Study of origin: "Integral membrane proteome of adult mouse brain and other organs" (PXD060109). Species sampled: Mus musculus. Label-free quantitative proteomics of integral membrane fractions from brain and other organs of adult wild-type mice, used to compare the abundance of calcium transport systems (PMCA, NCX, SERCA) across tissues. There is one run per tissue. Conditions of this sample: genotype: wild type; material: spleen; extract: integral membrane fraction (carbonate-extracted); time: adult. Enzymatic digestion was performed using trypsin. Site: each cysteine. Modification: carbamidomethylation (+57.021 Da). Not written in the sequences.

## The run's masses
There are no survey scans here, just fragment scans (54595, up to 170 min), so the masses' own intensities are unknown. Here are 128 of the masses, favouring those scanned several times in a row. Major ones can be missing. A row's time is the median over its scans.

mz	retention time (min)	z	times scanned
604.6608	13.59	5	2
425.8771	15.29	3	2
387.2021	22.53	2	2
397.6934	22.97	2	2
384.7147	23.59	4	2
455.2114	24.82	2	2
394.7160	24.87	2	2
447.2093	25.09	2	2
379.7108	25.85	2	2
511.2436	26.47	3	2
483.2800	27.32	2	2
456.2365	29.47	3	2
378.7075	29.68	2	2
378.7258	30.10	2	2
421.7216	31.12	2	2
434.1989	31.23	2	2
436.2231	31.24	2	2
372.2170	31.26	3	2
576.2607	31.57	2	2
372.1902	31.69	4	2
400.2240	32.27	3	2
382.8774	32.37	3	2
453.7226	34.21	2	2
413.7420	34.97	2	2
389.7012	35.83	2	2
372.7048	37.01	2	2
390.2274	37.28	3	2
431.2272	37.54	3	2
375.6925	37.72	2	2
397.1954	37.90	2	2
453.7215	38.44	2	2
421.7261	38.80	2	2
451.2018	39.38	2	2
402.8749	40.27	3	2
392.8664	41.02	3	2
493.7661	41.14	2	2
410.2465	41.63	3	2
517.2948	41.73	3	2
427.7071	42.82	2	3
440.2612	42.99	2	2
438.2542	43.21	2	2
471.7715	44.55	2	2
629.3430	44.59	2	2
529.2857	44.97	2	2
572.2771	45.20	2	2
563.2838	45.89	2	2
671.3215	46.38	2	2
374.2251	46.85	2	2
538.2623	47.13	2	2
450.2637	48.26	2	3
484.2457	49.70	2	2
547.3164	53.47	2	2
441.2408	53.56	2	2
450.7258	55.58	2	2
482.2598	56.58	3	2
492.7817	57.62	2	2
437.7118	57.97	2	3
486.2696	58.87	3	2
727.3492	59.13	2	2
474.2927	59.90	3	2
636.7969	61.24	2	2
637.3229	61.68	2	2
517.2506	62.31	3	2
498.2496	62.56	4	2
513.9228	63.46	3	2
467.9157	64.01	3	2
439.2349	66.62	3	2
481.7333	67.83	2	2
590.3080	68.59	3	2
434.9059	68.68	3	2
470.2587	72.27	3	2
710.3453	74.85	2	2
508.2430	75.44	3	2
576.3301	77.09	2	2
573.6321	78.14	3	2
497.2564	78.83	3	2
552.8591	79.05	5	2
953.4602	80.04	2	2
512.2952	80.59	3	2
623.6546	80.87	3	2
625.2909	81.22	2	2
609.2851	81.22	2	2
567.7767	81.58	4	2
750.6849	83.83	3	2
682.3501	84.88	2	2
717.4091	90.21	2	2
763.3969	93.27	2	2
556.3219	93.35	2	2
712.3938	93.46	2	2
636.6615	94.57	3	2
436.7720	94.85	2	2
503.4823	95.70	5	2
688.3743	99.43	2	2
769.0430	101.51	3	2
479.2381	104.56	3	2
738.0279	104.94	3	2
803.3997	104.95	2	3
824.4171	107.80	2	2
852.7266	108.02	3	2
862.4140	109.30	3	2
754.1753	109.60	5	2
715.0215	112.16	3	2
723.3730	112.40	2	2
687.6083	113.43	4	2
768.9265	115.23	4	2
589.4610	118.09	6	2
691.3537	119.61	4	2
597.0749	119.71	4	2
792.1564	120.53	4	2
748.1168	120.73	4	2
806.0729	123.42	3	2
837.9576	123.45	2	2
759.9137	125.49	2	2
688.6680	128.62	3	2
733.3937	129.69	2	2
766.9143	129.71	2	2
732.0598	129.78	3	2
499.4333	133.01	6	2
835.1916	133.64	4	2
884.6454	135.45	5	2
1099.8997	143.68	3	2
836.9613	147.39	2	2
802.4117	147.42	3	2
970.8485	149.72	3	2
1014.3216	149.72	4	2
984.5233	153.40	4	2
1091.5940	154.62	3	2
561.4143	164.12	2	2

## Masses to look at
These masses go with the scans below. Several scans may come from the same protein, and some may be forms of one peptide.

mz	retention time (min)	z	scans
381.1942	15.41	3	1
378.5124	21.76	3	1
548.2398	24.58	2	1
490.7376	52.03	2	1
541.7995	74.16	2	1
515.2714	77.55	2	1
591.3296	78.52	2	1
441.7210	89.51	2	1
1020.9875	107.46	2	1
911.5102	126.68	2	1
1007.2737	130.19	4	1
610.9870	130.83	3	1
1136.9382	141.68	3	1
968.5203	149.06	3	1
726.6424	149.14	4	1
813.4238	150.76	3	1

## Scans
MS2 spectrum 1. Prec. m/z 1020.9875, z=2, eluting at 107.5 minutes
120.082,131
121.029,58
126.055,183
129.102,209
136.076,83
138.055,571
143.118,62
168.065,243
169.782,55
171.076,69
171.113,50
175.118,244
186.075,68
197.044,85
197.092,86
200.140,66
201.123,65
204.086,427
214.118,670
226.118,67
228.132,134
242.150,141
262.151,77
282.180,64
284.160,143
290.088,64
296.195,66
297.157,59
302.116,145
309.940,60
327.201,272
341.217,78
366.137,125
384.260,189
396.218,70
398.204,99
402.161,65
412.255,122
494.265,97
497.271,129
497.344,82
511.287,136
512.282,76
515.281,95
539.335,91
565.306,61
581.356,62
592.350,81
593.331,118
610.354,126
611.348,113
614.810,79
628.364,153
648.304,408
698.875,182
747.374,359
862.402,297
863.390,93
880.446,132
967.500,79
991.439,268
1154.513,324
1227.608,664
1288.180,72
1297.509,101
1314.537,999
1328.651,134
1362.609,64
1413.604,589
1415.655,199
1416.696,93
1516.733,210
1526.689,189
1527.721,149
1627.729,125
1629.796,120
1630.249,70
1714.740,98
Possible peptides:
- VNLSTLVCYEDVGNNTSR [0.99]
Fragment annotation: 1314.537 y(11), 214.118 b(2), 1413.604 y(12), 648.304 y(6), 747.374 y(7), 1154.513 y(10), 862.402 y(8), 327.201 b(3), 991.439 y(9), 175.118 y(1), 1526.689 y(13), 628.364 b(6), 228.132 int(NL), 497.271 b(5)-H2O, 610.354 b(6)-H2O, 1627.729 y(14), 1297.509 y(11)-NH3, 515.281 b(5), 197.092 b(2)-NH3, 136.076 immonium Y, 262.151 y(2), 396.218 b(4)-H2O, 200.140 int(NL-CO), 201.123 int(LS)

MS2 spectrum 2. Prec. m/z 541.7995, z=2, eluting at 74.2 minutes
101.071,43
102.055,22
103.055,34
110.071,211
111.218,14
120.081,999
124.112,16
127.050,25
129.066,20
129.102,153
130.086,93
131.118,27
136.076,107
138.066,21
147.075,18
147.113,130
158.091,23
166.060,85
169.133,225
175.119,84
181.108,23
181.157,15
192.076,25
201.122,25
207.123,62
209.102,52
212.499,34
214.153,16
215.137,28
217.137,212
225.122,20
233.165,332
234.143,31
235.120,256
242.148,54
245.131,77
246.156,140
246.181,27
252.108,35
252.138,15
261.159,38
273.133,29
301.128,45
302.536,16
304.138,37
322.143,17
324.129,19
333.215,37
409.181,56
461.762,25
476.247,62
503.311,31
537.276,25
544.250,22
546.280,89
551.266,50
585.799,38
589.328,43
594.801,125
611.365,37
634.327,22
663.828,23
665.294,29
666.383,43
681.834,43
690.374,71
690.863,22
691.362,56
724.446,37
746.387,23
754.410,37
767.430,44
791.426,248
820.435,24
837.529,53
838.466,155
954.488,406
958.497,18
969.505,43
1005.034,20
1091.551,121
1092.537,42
Possible peptides:
- IMATYGLVSK [0.99]
Fragment annotation: 217.137 a(2), 838.466 y(8), 129.102 y(1)-H2O, 147.113 y(1), 136.076 immonium Y, 130.086 y(1)-NH3, 245.131 b(2), 476.247 y(9)-H2O(2+), 767.430 y(7), 666.383 y(6), 969.505 y(9), 333.215 y(3), 503.311 y(5), 234.143 y(2)
Probably co-isolated: FLSSPHYTTLTEAR (3+), giving 175.119 y(1), 246.156 y(2), 261.159 b(2), 589.328 y(5), 690.374 y(6), 791.426 y(7), 954.488 y(8), 1091.551 y(9)

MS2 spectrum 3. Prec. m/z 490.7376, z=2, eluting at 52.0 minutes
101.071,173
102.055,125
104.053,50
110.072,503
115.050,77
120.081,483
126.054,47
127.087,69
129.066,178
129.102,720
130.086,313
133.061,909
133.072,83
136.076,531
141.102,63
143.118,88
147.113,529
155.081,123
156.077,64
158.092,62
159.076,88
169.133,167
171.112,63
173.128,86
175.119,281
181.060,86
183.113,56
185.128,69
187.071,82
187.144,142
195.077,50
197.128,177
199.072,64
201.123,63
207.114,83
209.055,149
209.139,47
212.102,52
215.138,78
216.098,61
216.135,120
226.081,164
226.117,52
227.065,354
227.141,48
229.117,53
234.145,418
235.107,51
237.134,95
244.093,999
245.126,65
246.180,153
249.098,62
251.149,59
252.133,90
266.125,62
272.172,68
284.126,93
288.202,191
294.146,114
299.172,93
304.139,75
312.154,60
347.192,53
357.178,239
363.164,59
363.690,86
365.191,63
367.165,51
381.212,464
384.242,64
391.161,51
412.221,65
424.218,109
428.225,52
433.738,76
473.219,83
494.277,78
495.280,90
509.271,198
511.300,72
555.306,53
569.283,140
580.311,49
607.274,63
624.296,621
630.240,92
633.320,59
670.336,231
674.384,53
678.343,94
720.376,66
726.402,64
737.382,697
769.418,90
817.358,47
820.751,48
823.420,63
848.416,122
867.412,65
Possible peptides:
- DQIDQFSK [0.99]
Fragment annotation: 244.093 b(2), 129.102 y(1)-H2O, 737.382 y(6), 624.296 y(5), 147.113 y(1), 120.081 immonium F, 381.212 y(3), 234.145 y(2), 227.065 b(2)-NH3, 130.086 y(1)-NH3, 357.178 b(3), 509.271 y(4), 101.071 immonium Q, 226.081 b(2)-H2O, 848.416 y(7)-NH3, 216.135 y(2)-H2O, 424.218 y(7)-H2O(2+), 304.139 y(5)-NH3(2+), 607.274 y(5)-NH3, 216.098 a(2), 363.164 int(QFS), 391.161 int(DQF)

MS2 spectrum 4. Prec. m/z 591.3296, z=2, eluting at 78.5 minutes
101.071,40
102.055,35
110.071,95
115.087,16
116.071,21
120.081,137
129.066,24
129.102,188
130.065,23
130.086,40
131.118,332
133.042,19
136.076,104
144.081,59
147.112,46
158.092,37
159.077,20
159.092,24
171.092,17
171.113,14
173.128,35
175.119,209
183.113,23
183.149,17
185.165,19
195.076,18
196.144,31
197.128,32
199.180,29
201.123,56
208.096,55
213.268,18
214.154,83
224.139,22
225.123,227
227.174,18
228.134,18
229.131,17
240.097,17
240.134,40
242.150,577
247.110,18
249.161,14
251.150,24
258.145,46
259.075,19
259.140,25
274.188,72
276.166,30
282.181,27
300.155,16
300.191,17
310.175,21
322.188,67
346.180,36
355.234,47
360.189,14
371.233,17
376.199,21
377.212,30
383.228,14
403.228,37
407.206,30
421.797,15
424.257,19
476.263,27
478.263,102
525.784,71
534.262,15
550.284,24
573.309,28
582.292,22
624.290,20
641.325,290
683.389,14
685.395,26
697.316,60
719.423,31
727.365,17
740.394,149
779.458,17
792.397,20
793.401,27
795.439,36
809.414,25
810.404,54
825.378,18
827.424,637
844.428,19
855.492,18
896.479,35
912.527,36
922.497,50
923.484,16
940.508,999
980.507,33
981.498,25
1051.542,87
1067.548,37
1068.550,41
Possible peptides:
- LQLSVYTTTR [0.99]
Fragment annotation: 940.508 y(8), 827.424 y(7), 242.150 b(2), 641.325 y(5), 225.123 b(2)-NH3, 175.119 y(1), 740.394 y(6), 136.076 immonium Y, 478.263 y(4), 1051.542 y(9)-NH3, 214.154 a(2), 525.784 y(9)-H2O(2+), 201.123 int(LS), 810.404 y(7)-NH3, 922.497 y(8)-H2O, 355.234 b(3), 101.071 immonium Q, 158.092 y(1)-NH3, 173.128 int(LS-CO), 276.166 y(2), 377.212 y(3), 282.181 int(LSV-H2O), 259.140 y(2)-NH3, 809.414 y(7)-H2O, 183.113 int(LS-H2O), 224.139 b(2)-H2O, 424.257 b(4)-H2O, 300.191 int(LSV), 923.484 y(8)-NH3, 360.189 y(3)-NH3

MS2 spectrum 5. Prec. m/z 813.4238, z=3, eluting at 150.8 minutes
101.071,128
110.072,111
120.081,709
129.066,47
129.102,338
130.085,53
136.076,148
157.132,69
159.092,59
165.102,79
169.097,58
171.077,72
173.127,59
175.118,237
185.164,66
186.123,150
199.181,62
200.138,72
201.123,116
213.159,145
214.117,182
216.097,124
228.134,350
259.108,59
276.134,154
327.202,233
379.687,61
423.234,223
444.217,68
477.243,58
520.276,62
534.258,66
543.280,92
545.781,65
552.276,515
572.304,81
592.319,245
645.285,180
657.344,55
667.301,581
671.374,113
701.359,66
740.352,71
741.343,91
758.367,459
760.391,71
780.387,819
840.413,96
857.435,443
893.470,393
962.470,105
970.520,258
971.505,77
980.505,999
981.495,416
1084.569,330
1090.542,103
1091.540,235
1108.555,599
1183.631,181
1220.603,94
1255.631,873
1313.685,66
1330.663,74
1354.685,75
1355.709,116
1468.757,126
Possible peptides:
- GEKDTNLVLNVFQSLLDEFTR [0.99]
Fragment annotation: 980.505 y(8), 1255.631 y(10), 780.387 y(6), 120.081 immonium F, 1108.555 y(9), 667.301 y(5), 552.276 y(4), 758.367 b(7), 857.435 b(8), 893.470 y(7), 228.134 int(NL), 1084.569 b(10), 970.520 b(9), 592.319 b(11)(2+), 175.118 y(1), 1091.540 y(9)-NH3, 327.202 int(NLV), 423.234 y(3), 214.117 int(NV), 1183.631 b(11), 645.285 b(6), 276.134 int(FQ), 186.123 int(NV-CO), 213.159 int(LV), 101.071 immonium Q, 216.097 int(TN), 201.123 int(SL), 1090.542 y(9)-H2O, 840.413 b(8)-NH3, 741.343 b(7)-NH3, 1354.685 y(11), 200.138 int(NL-CO), 740.352 b(7)-H2O, 185.164 int(LV-CO), 545.781 y(9)-H2O(2+), 379.687 b(7)(2+), 173.127 int(SL-CO), 657.344 b(12)-NH3(2+)

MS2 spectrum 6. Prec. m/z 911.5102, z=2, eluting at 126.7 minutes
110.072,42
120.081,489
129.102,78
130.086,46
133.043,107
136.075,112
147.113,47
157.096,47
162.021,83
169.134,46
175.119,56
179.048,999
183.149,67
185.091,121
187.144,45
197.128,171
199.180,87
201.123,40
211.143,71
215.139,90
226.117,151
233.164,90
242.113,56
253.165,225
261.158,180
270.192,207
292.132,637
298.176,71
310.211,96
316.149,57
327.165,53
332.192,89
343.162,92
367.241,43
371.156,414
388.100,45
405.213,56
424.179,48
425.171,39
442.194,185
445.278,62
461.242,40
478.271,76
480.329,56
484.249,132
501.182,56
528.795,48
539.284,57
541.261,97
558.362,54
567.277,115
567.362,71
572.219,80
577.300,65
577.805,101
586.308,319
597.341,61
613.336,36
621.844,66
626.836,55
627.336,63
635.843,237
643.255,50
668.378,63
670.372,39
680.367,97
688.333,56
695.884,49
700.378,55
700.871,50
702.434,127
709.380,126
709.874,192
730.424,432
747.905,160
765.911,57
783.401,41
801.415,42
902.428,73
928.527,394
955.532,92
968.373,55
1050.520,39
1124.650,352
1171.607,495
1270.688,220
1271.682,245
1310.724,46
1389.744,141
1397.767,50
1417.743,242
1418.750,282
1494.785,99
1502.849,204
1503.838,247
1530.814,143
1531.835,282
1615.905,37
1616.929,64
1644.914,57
Possible peptides:
- LTLPSGEPVPCLLLANK [0.99]
Fragment annotation: 928.527 y(8), 1124.650 y(10), 261.158 y(2), 197.128 b(2)-H2O, 747.905 y(14)(2+), 133.043 immonium C(cam), 1494.785 y(14), 680.367 b(7)-H2O, 310.211 b(3)-H2O, 215.139 b(2), 332.192 y(3), 129.102 y(1)-H2O, 445.278 y(4), 558.362 y(5), 1397.767 y(13), 147.113 y(1), 130.086 y(1)-NH3, 1310.724 y(12), 187.144 a(2)

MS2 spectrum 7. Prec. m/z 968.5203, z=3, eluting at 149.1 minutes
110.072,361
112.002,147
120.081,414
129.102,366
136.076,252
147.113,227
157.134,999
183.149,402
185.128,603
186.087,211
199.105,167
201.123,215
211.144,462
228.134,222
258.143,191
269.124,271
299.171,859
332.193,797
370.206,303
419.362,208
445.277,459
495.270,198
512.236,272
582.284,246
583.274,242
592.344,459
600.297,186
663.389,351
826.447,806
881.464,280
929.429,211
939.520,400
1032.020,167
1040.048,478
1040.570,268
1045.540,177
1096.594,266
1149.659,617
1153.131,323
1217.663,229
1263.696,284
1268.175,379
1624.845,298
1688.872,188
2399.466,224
Possible peptides:
- ALNATEILGFLHSCLNPIIYAFIGQK [0.99]
Fragment annotation: 157.134 a(2), 299.171 b(3), 826.447 y(7), 332.193 y(3), 1149.659 y(10), 185.128 b(2), 211.144 int(PI), 445.277 y(4), 592.344 y(5), 120.081 immonium F, 183.149 int(PI-CO), 939.520 y(8), 129.102 y(1)-H2O, 110.072 immonium H, 663.389 y(6), 370.206 b(4), 1263.696 y(11), 136.076 immonium Y, 582.284 b(6)-H2O, 583.274 b(6)-NH3, 147.113 y(1), 228.134 int(LN), 186.087 int(NA), 258.143 y(2)-NH3, 600.297 b(6)

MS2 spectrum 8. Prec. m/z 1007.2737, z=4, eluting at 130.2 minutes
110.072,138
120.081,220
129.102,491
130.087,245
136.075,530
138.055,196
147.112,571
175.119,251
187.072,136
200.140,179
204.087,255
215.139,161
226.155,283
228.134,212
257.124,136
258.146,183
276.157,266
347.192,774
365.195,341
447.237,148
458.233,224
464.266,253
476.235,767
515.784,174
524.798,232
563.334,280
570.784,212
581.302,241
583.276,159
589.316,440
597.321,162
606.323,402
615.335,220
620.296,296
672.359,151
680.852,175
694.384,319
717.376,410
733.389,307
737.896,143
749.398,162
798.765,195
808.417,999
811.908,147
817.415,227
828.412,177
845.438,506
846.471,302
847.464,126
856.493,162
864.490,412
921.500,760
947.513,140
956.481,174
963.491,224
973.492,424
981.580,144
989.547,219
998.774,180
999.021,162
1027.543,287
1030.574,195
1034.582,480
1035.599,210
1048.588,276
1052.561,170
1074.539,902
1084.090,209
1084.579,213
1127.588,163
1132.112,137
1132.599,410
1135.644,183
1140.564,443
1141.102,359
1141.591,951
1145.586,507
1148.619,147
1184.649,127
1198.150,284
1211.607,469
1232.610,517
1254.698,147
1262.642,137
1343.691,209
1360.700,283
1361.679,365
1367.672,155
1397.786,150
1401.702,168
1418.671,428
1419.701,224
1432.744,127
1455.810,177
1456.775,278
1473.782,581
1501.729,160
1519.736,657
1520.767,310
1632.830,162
Possible peptides:
- QVHVVSTLTTYMIPKPEEINLLTGESATQQQIEAEK [0.99]
Fragment annotation: 1074.539 y(9), 347.192 y(3), 476.235 y(4), 1519.736 y(14), 1473.782 b(13), 147.112 y(1), 136.075 immonium Y, 1232.610 y(11), 1145.586 y(10), 845.438 y(7), 129.102 y(1)-H2O, 589.316 y(5), 1418.671 y(13), 973.492 y(8), 864.490 b(8), 717.376 y(6), 1132.599 b(20)-NH3(2+), 606.323 b(11)-H2O(2+), 1361.679 y(12), 1141.102 b(20)(2+), 365.195 b(3), 694.384 int(PKPEEI), 733.389 b(7)-H2O, 846.471 b(8)-H2O, 1027.543 b(18)(2+), 226.155 int(PK), 1360.700 b(12), 563.334 b(5), 1456.775 b(13)-NH3, 1048.588 b(10)-H2O, 276.157 y(2), 464.266 b(4), 130.087 y(1)-NH3, 524.798 b(10)-H2O(2+), 458.233 y(4)-H2O, 615.335 b(11)(2+), 228.134 b(2), 1084.090 b(19)(2+), 1343.691 b(12)-NH3, 798.765 b(21)(3+), 258.146 y(2)-H2O, 200.140 a(2), 828.412 y(7)-NH3, 680.852 b(12)(2+), 956.481 y(8)-NH3, 1127.588 y(10)-H2O, 1632.830 y(15), 215.139 int(TL), 1501.729 y(14)-H2O, 583.276 int(PEEIN), 447.237 b(4)-NH3, 947.513 b(9)-H2O, 110.072 immonium H, 1132.112 b(20)-H2O(2+), 187.072 int(GE), 257.124 int(QQ), 1432.744 b(26)-NH3(2+), 847.464 b(8)-NH3

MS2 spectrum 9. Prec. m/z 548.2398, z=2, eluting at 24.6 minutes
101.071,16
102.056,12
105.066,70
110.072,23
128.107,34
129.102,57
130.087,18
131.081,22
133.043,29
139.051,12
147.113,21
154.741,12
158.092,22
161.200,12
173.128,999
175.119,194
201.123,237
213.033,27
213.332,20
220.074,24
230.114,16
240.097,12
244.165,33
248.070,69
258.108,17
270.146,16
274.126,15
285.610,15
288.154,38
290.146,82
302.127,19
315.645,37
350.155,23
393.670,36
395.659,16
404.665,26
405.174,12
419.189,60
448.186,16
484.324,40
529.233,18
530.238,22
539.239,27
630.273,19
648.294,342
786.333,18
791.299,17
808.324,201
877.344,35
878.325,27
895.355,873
Possible peptides:
- SLSCTQEDR [0.99]
Fragment annotation: 173.128 a(2), 895.355 y(7), 648.294 y(5), 201.123 b(2), 808.324 y(6), 175.119 y(1), 290.146 y(2), 248.070 int(SC), 419.189 y(3), 288.154 b(3), 315.645 y(5)-H2O(2+), 877.344 y(7)-H2O, 133.043 immonium C(cam), 878.325 y(7)-NH3, 539.239 prec-H2O(2+), 404.665 y(6)(2+), 220.074 int(SC-CO), 158.092 y(1)-NH3, 529.233 y(4)-H2O, 791.299 y(6)-NH3, 258.108 int(QE), 230.114 int(TQ), 395.659 y(6)-H2O(2+), 448.186 b(4), 270.146 b(3)-H2O, 101.071 immonium Q, 274.126 y(4)(2+), 240.097 int(QE-H2O), 102.056 immonium E

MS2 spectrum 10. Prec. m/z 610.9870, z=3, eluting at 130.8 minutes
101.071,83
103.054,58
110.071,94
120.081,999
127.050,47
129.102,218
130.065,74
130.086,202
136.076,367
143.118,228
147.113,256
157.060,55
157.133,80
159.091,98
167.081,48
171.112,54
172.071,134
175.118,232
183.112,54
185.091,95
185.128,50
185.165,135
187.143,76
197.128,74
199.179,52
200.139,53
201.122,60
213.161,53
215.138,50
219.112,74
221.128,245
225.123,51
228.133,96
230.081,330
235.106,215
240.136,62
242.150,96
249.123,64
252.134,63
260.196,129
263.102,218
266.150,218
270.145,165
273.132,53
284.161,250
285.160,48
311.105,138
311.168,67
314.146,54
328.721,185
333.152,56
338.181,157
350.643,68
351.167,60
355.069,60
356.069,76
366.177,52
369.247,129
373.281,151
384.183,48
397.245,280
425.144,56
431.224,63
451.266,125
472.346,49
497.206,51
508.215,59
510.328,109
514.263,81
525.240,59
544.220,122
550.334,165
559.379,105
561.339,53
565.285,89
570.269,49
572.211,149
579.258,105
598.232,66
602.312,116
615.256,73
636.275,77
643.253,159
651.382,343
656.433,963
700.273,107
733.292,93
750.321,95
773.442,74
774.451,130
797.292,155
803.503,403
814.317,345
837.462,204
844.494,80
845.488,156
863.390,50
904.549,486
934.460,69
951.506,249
Possible peptides:
- YM(+15.99)GGFAGNITFPSVILK [0.99]
Fragment annotation: 120.081 immonium F, 656.433 y(6), 904.549 y(8), 803.503 y(7), 136.076 immonium Y, 814.317 b(8), 397.245 int(PSVI), 147.113 y(1), 284.161 int(PSV), 129.102 y(1)-H2O, 266.150 int(PSV-H2O), 130.086 y(1)-NH3, 328.721 y(6)(2+), 643.253 b(6), 797.292 b(8)-NH3, 373.281 y(3), 572.211 b(5), 311.105 b(2), 260.196 y(2), 544.220 a(5), 510.328 int(PSVIL), 700.273 b(7), 559.379 y(5), 579.258 b(6)-CH4SO, 750.321 b(8)-CH4SO, 636.275 b(7)-CH4SO, 187.143 y(3)(2+), 615.256 a(6), 508.215 b(5)-CH4SO, 425.144 b(4), 472.346 y(4)

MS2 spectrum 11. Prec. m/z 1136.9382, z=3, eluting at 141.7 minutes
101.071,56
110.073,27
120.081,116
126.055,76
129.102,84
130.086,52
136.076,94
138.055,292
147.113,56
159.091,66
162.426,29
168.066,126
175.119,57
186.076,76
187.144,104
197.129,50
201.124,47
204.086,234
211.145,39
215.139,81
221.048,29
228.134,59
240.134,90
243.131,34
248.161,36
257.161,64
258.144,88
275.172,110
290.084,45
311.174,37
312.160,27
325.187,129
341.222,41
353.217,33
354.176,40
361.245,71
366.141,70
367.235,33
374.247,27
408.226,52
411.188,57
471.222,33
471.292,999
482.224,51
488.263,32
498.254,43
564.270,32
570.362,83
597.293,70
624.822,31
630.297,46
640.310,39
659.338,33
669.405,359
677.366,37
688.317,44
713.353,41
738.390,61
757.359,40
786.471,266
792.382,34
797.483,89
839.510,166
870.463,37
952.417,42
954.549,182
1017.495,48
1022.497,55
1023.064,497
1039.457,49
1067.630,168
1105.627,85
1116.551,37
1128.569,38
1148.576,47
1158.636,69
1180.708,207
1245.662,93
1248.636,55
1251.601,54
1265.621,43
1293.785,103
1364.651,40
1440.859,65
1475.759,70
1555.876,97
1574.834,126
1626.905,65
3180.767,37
Possible peptides: no reliable match

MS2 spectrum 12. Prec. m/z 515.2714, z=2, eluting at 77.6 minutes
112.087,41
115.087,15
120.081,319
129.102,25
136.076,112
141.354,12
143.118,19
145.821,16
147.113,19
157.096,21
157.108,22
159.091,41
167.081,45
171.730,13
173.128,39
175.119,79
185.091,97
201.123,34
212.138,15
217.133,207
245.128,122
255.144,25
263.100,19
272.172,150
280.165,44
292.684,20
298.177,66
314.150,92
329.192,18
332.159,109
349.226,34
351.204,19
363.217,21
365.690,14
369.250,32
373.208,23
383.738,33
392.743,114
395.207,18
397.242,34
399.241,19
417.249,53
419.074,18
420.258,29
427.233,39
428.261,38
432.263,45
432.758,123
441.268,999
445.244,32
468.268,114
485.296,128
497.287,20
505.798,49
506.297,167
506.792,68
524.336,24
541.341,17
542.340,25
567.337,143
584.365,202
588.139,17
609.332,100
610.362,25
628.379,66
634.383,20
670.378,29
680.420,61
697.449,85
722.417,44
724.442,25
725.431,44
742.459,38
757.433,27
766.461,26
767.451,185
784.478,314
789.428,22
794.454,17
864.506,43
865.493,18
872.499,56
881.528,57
Possible peptides:
- FDPEIVGPR [0.99]
Fragment annotation: 120.081 immonium F, 767.451 y(7), 272.172 y(2), 332.159 a(3), 175.119 y(1), 112.087 immonium R-NH3, 428.261 y(4), 670.378 y(6), 255.144 y(2)-NH3, 157.108 y(1)-H2O, 263.100 b(2), 329.192 y(3), 541.341 y(5)

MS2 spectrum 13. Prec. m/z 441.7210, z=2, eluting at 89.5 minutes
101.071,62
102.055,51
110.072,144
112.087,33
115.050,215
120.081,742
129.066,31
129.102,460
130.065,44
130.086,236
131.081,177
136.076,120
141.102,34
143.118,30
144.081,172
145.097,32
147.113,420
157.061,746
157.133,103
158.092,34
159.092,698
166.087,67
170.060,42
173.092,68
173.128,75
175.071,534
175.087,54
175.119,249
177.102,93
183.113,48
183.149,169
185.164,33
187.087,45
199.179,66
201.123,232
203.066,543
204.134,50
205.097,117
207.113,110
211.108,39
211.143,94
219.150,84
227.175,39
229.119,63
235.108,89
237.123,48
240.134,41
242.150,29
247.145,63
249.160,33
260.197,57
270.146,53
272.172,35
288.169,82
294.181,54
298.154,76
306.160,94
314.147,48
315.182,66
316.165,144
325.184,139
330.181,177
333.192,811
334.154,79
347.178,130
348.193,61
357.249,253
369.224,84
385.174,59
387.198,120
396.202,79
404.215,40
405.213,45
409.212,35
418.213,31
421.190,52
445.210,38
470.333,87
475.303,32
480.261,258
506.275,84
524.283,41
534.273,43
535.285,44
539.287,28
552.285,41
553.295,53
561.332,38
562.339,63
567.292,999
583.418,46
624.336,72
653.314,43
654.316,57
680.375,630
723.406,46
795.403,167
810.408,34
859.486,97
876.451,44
Possible peptides:
- SDISFWK [0.99]
Fragment annotation: 567.292 y(4), 333.192 y(2), 120.081 immonium F, 159.092 immonium W, 680.375 y(5), 203.066 b(2), 175.071 a(2), 129.102 y(1)-H2O, 147.113 y(1), 480.261 y(3), 130.086 y(1)-NH3, 201.123 int(IS), 330.181 int(ISF-H2O), 795.403 y(6), 316.165 y(2)-NH3, 207.113 int(SF-CO), 306.160 int(FW-CO), 235.108 int(SF), 334.154 int(FW), 173.128 int(IS-CO), 315.182 y(2)-H2O, 229.119 int(DI), 348.193 int(ISF), 385.174 b(4)-H2O, 421.190 int(SFW), 183.113 int(IS-H2O), 534.273 int(ISFW)

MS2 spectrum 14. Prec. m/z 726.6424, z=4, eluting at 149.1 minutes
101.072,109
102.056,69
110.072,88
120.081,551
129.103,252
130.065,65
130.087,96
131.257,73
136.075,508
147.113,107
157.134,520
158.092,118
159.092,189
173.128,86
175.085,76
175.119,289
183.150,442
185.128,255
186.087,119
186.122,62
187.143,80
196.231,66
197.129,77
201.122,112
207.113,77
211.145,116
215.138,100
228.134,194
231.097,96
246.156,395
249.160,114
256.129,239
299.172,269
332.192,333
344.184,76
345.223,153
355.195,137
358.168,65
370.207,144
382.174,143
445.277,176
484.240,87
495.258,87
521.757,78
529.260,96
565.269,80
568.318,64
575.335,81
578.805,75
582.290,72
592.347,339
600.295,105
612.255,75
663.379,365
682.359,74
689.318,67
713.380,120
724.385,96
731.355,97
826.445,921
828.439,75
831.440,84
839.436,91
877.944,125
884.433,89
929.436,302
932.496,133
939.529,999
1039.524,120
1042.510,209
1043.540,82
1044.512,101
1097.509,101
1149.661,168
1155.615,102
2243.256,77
Same neutral mass as scan 7, at another charge and at about the same time. The peaks in common include that scan's y(1), y(3), y(4), y(5), y(6), y(7), y(8) and y(10).
Possible peptides:
- ALNATEILGFLHSCLNPIIYAFIGQK [0.99]
Fragment annotation: 939.529 y(8), 826.445 y(7), 120.081 immonium F, 157.134 a(2), 136.075 immonium Y, 183.150 int(PI-CO), 663.379 y(6), 592.347 y(5), 332.192 y(3), 299.172 b(3), 185.128 b(2), 129.103 y(1)-H2O, 228.134 int(LN), 445.277 y(4), 1149.661 y(10), 370.207 b(4), 382.174 int(YAF), 877.944 b(16)(2+), 713.380 b(7), 186.087 int(NA), 158.092 int(NA-CO), 211.145 int(PI), 101.072 immonium Q, 147.113 y(1), 600.295 b(6), 231.097 int(TE), 130.087 y(1)-NH3, 110.072 immonium H, 495.258 int(IYAF), 575.335 y(10)(2+), 344.184 int(TEI), 582.290 b(6)-H2O, 102.056 immonium E

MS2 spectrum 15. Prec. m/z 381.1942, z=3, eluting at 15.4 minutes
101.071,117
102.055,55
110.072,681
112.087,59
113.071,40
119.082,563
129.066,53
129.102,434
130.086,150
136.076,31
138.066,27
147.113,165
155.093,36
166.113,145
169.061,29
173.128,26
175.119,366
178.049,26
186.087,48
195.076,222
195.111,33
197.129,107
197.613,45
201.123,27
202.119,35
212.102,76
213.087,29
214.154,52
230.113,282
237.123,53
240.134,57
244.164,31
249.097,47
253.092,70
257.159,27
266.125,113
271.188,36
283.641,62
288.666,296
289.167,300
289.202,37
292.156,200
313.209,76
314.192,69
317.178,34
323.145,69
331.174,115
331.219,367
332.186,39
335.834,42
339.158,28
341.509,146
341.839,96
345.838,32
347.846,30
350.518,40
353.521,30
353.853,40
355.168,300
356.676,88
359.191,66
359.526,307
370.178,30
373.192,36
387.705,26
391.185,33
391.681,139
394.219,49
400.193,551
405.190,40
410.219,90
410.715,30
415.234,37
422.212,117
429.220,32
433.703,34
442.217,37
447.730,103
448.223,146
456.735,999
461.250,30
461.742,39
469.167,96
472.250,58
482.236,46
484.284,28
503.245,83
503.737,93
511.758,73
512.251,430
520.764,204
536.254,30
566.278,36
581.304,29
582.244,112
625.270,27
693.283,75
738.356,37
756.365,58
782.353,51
Possible peptides:
- TQISEHDRR [0.99]
Fragment annotation: 456.735 y(7)(2+), 110.072 immonium H, 400.193 y(6)(2+), 512.251 y(8)-NH3(2+), 331.219 y(2), 175.119 y(1), 230.113 b(2), 520.764 y(8)(2+), 292.156 y(4)(2+), 448.223 y(7)-NH3(2+), 166.113 y(2)(2+), 391.681 y(6)-NH3(2+), 101.071 immonium Q, 447.730 y(7)-H2O(2+), 469.167 int(SEHD), 356.676 y(5)(2+), 212.102 b(2)-H2O, 313.209 y(2)-H2O, 511.758 y(8)-H2O(2+), 253.092 int(HD), 314.192 y(2)-NH3, 283.641 y(4)-NH3(2+), 112.087 immonium R-NH3, 102.055 immonium E, 782.353 y(6)-NH3, 566.278 y(4)-NH3, 202.119 a(2), 391.185 y(6)-H2O(2+), 429.220 y(3)-NH3, 213.087 b(2)-NH3, 201.123 int(IS), 173.128 int(IS-CO)

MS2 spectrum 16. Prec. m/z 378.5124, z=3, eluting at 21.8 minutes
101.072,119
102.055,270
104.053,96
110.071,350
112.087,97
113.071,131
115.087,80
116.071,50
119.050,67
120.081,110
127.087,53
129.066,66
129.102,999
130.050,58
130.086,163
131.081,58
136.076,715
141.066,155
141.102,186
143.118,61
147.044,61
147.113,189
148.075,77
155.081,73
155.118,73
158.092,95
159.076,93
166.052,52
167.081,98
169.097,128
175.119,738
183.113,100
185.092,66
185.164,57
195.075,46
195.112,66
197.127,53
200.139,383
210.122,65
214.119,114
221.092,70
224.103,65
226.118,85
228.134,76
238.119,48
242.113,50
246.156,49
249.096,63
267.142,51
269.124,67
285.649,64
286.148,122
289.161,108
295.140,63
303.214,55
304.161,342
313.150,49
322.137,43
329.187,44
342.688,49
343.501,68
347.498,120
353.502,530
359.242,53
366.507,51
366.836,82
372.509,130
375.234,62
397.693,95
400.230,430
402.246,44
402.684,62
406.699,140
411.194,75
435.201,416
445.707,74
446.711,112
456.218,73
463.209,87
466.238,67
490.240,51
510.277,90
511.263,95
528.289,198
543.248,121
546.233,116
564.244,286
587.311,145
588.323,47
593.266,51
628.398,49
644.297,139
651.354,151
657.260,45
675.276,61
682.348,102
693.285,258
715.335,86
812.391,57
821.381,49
Possible peptides:
- YGTPATSGHDK [0.99]
Fragment annotation: 129.102 y(1)-H2O, 136.076 immonium Y, 110.071 immonium H, 147.113 y(1), 130.086 y(1)-NH3, 406.699 y(8)(2+), 644.297 y(6), 372.509 prec-H2O(3+), 543.248 y(5), 397.693 y(8)-H2O(2+), 715.335 y(7), 456.218 y(4), 221.092 b(2), 812.391 y(8), 322.137 b(3)

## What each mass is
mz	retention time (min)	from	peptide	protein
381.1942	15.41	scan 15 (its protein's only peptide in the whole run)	TQISEHDRR	Mfsd11 (rests on one peptide)
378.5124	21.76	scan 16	YGTPATSGHDK	Slc9a7
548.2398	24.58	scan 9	SLSCTQEDR	Slc9a7
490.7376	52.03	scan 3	DQIDQFSK	a variant or close relative of Rab29
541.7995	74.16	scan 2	IMATYGLVSK	Cxcr2
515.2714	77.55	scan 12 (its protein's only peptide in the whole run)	FDPEIVGPR	Atp7b (rests on one peptide)
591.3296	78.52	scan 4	LQLSVYTTTR	Clptm1l
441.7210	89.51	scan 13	SDISFWK	Clptm1l
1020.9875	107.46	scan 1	VNLSTLVCYEDVGNNTSR	Cxcr2
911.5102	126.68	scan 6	LTLPSGEPVPCLLLANK	Rab29
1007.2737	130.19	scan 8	QVHVVSTLTTYMIPKPEEINLLTGESATQQQIEAEK	Clptm1l
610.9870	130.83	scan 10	YM(+15.99)GGFAGNITFPSVILK	Ndufb3
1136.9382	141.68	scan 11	no label	-
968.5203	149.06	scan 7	ALNATEILGFLHSCLNPIIYAFIGQK	Cxcr2
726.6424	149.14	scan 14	ALNATEILGFLHSCLNPIIYAFIGQK	Cxcr2
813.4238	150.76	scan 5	GEKDTNLVLNVFQSLLDEFTR	Myo9b

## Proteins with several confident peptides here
- Scans 1, 2, 7 and 14: 3 peptides of C-X-C chemokine receptor type 2 (Cxcr2, P35343). These scans cover residues 188-205, 294-319 and 327-336 of its 359 residues.
- Scans 3 and 6: 2 peptides of Ras-related protein Rab-7L1 (Rab29, Q91YQ1) or of its close relatives.
- Scans 4, 8 and 13: 3 peptides of Lipid scramblase CLPTM1L (Clptm1l, Q8BXA5). These scans cover residues 53-62, 123-158 and 308-314 of its 539 residues.
- Scans 9 and 16: 2 peptides of Sodium/hydrogen exchanger 7 (Slc9a7, Q8BLV3). These scans cover residues 118-137 of its 726 residues.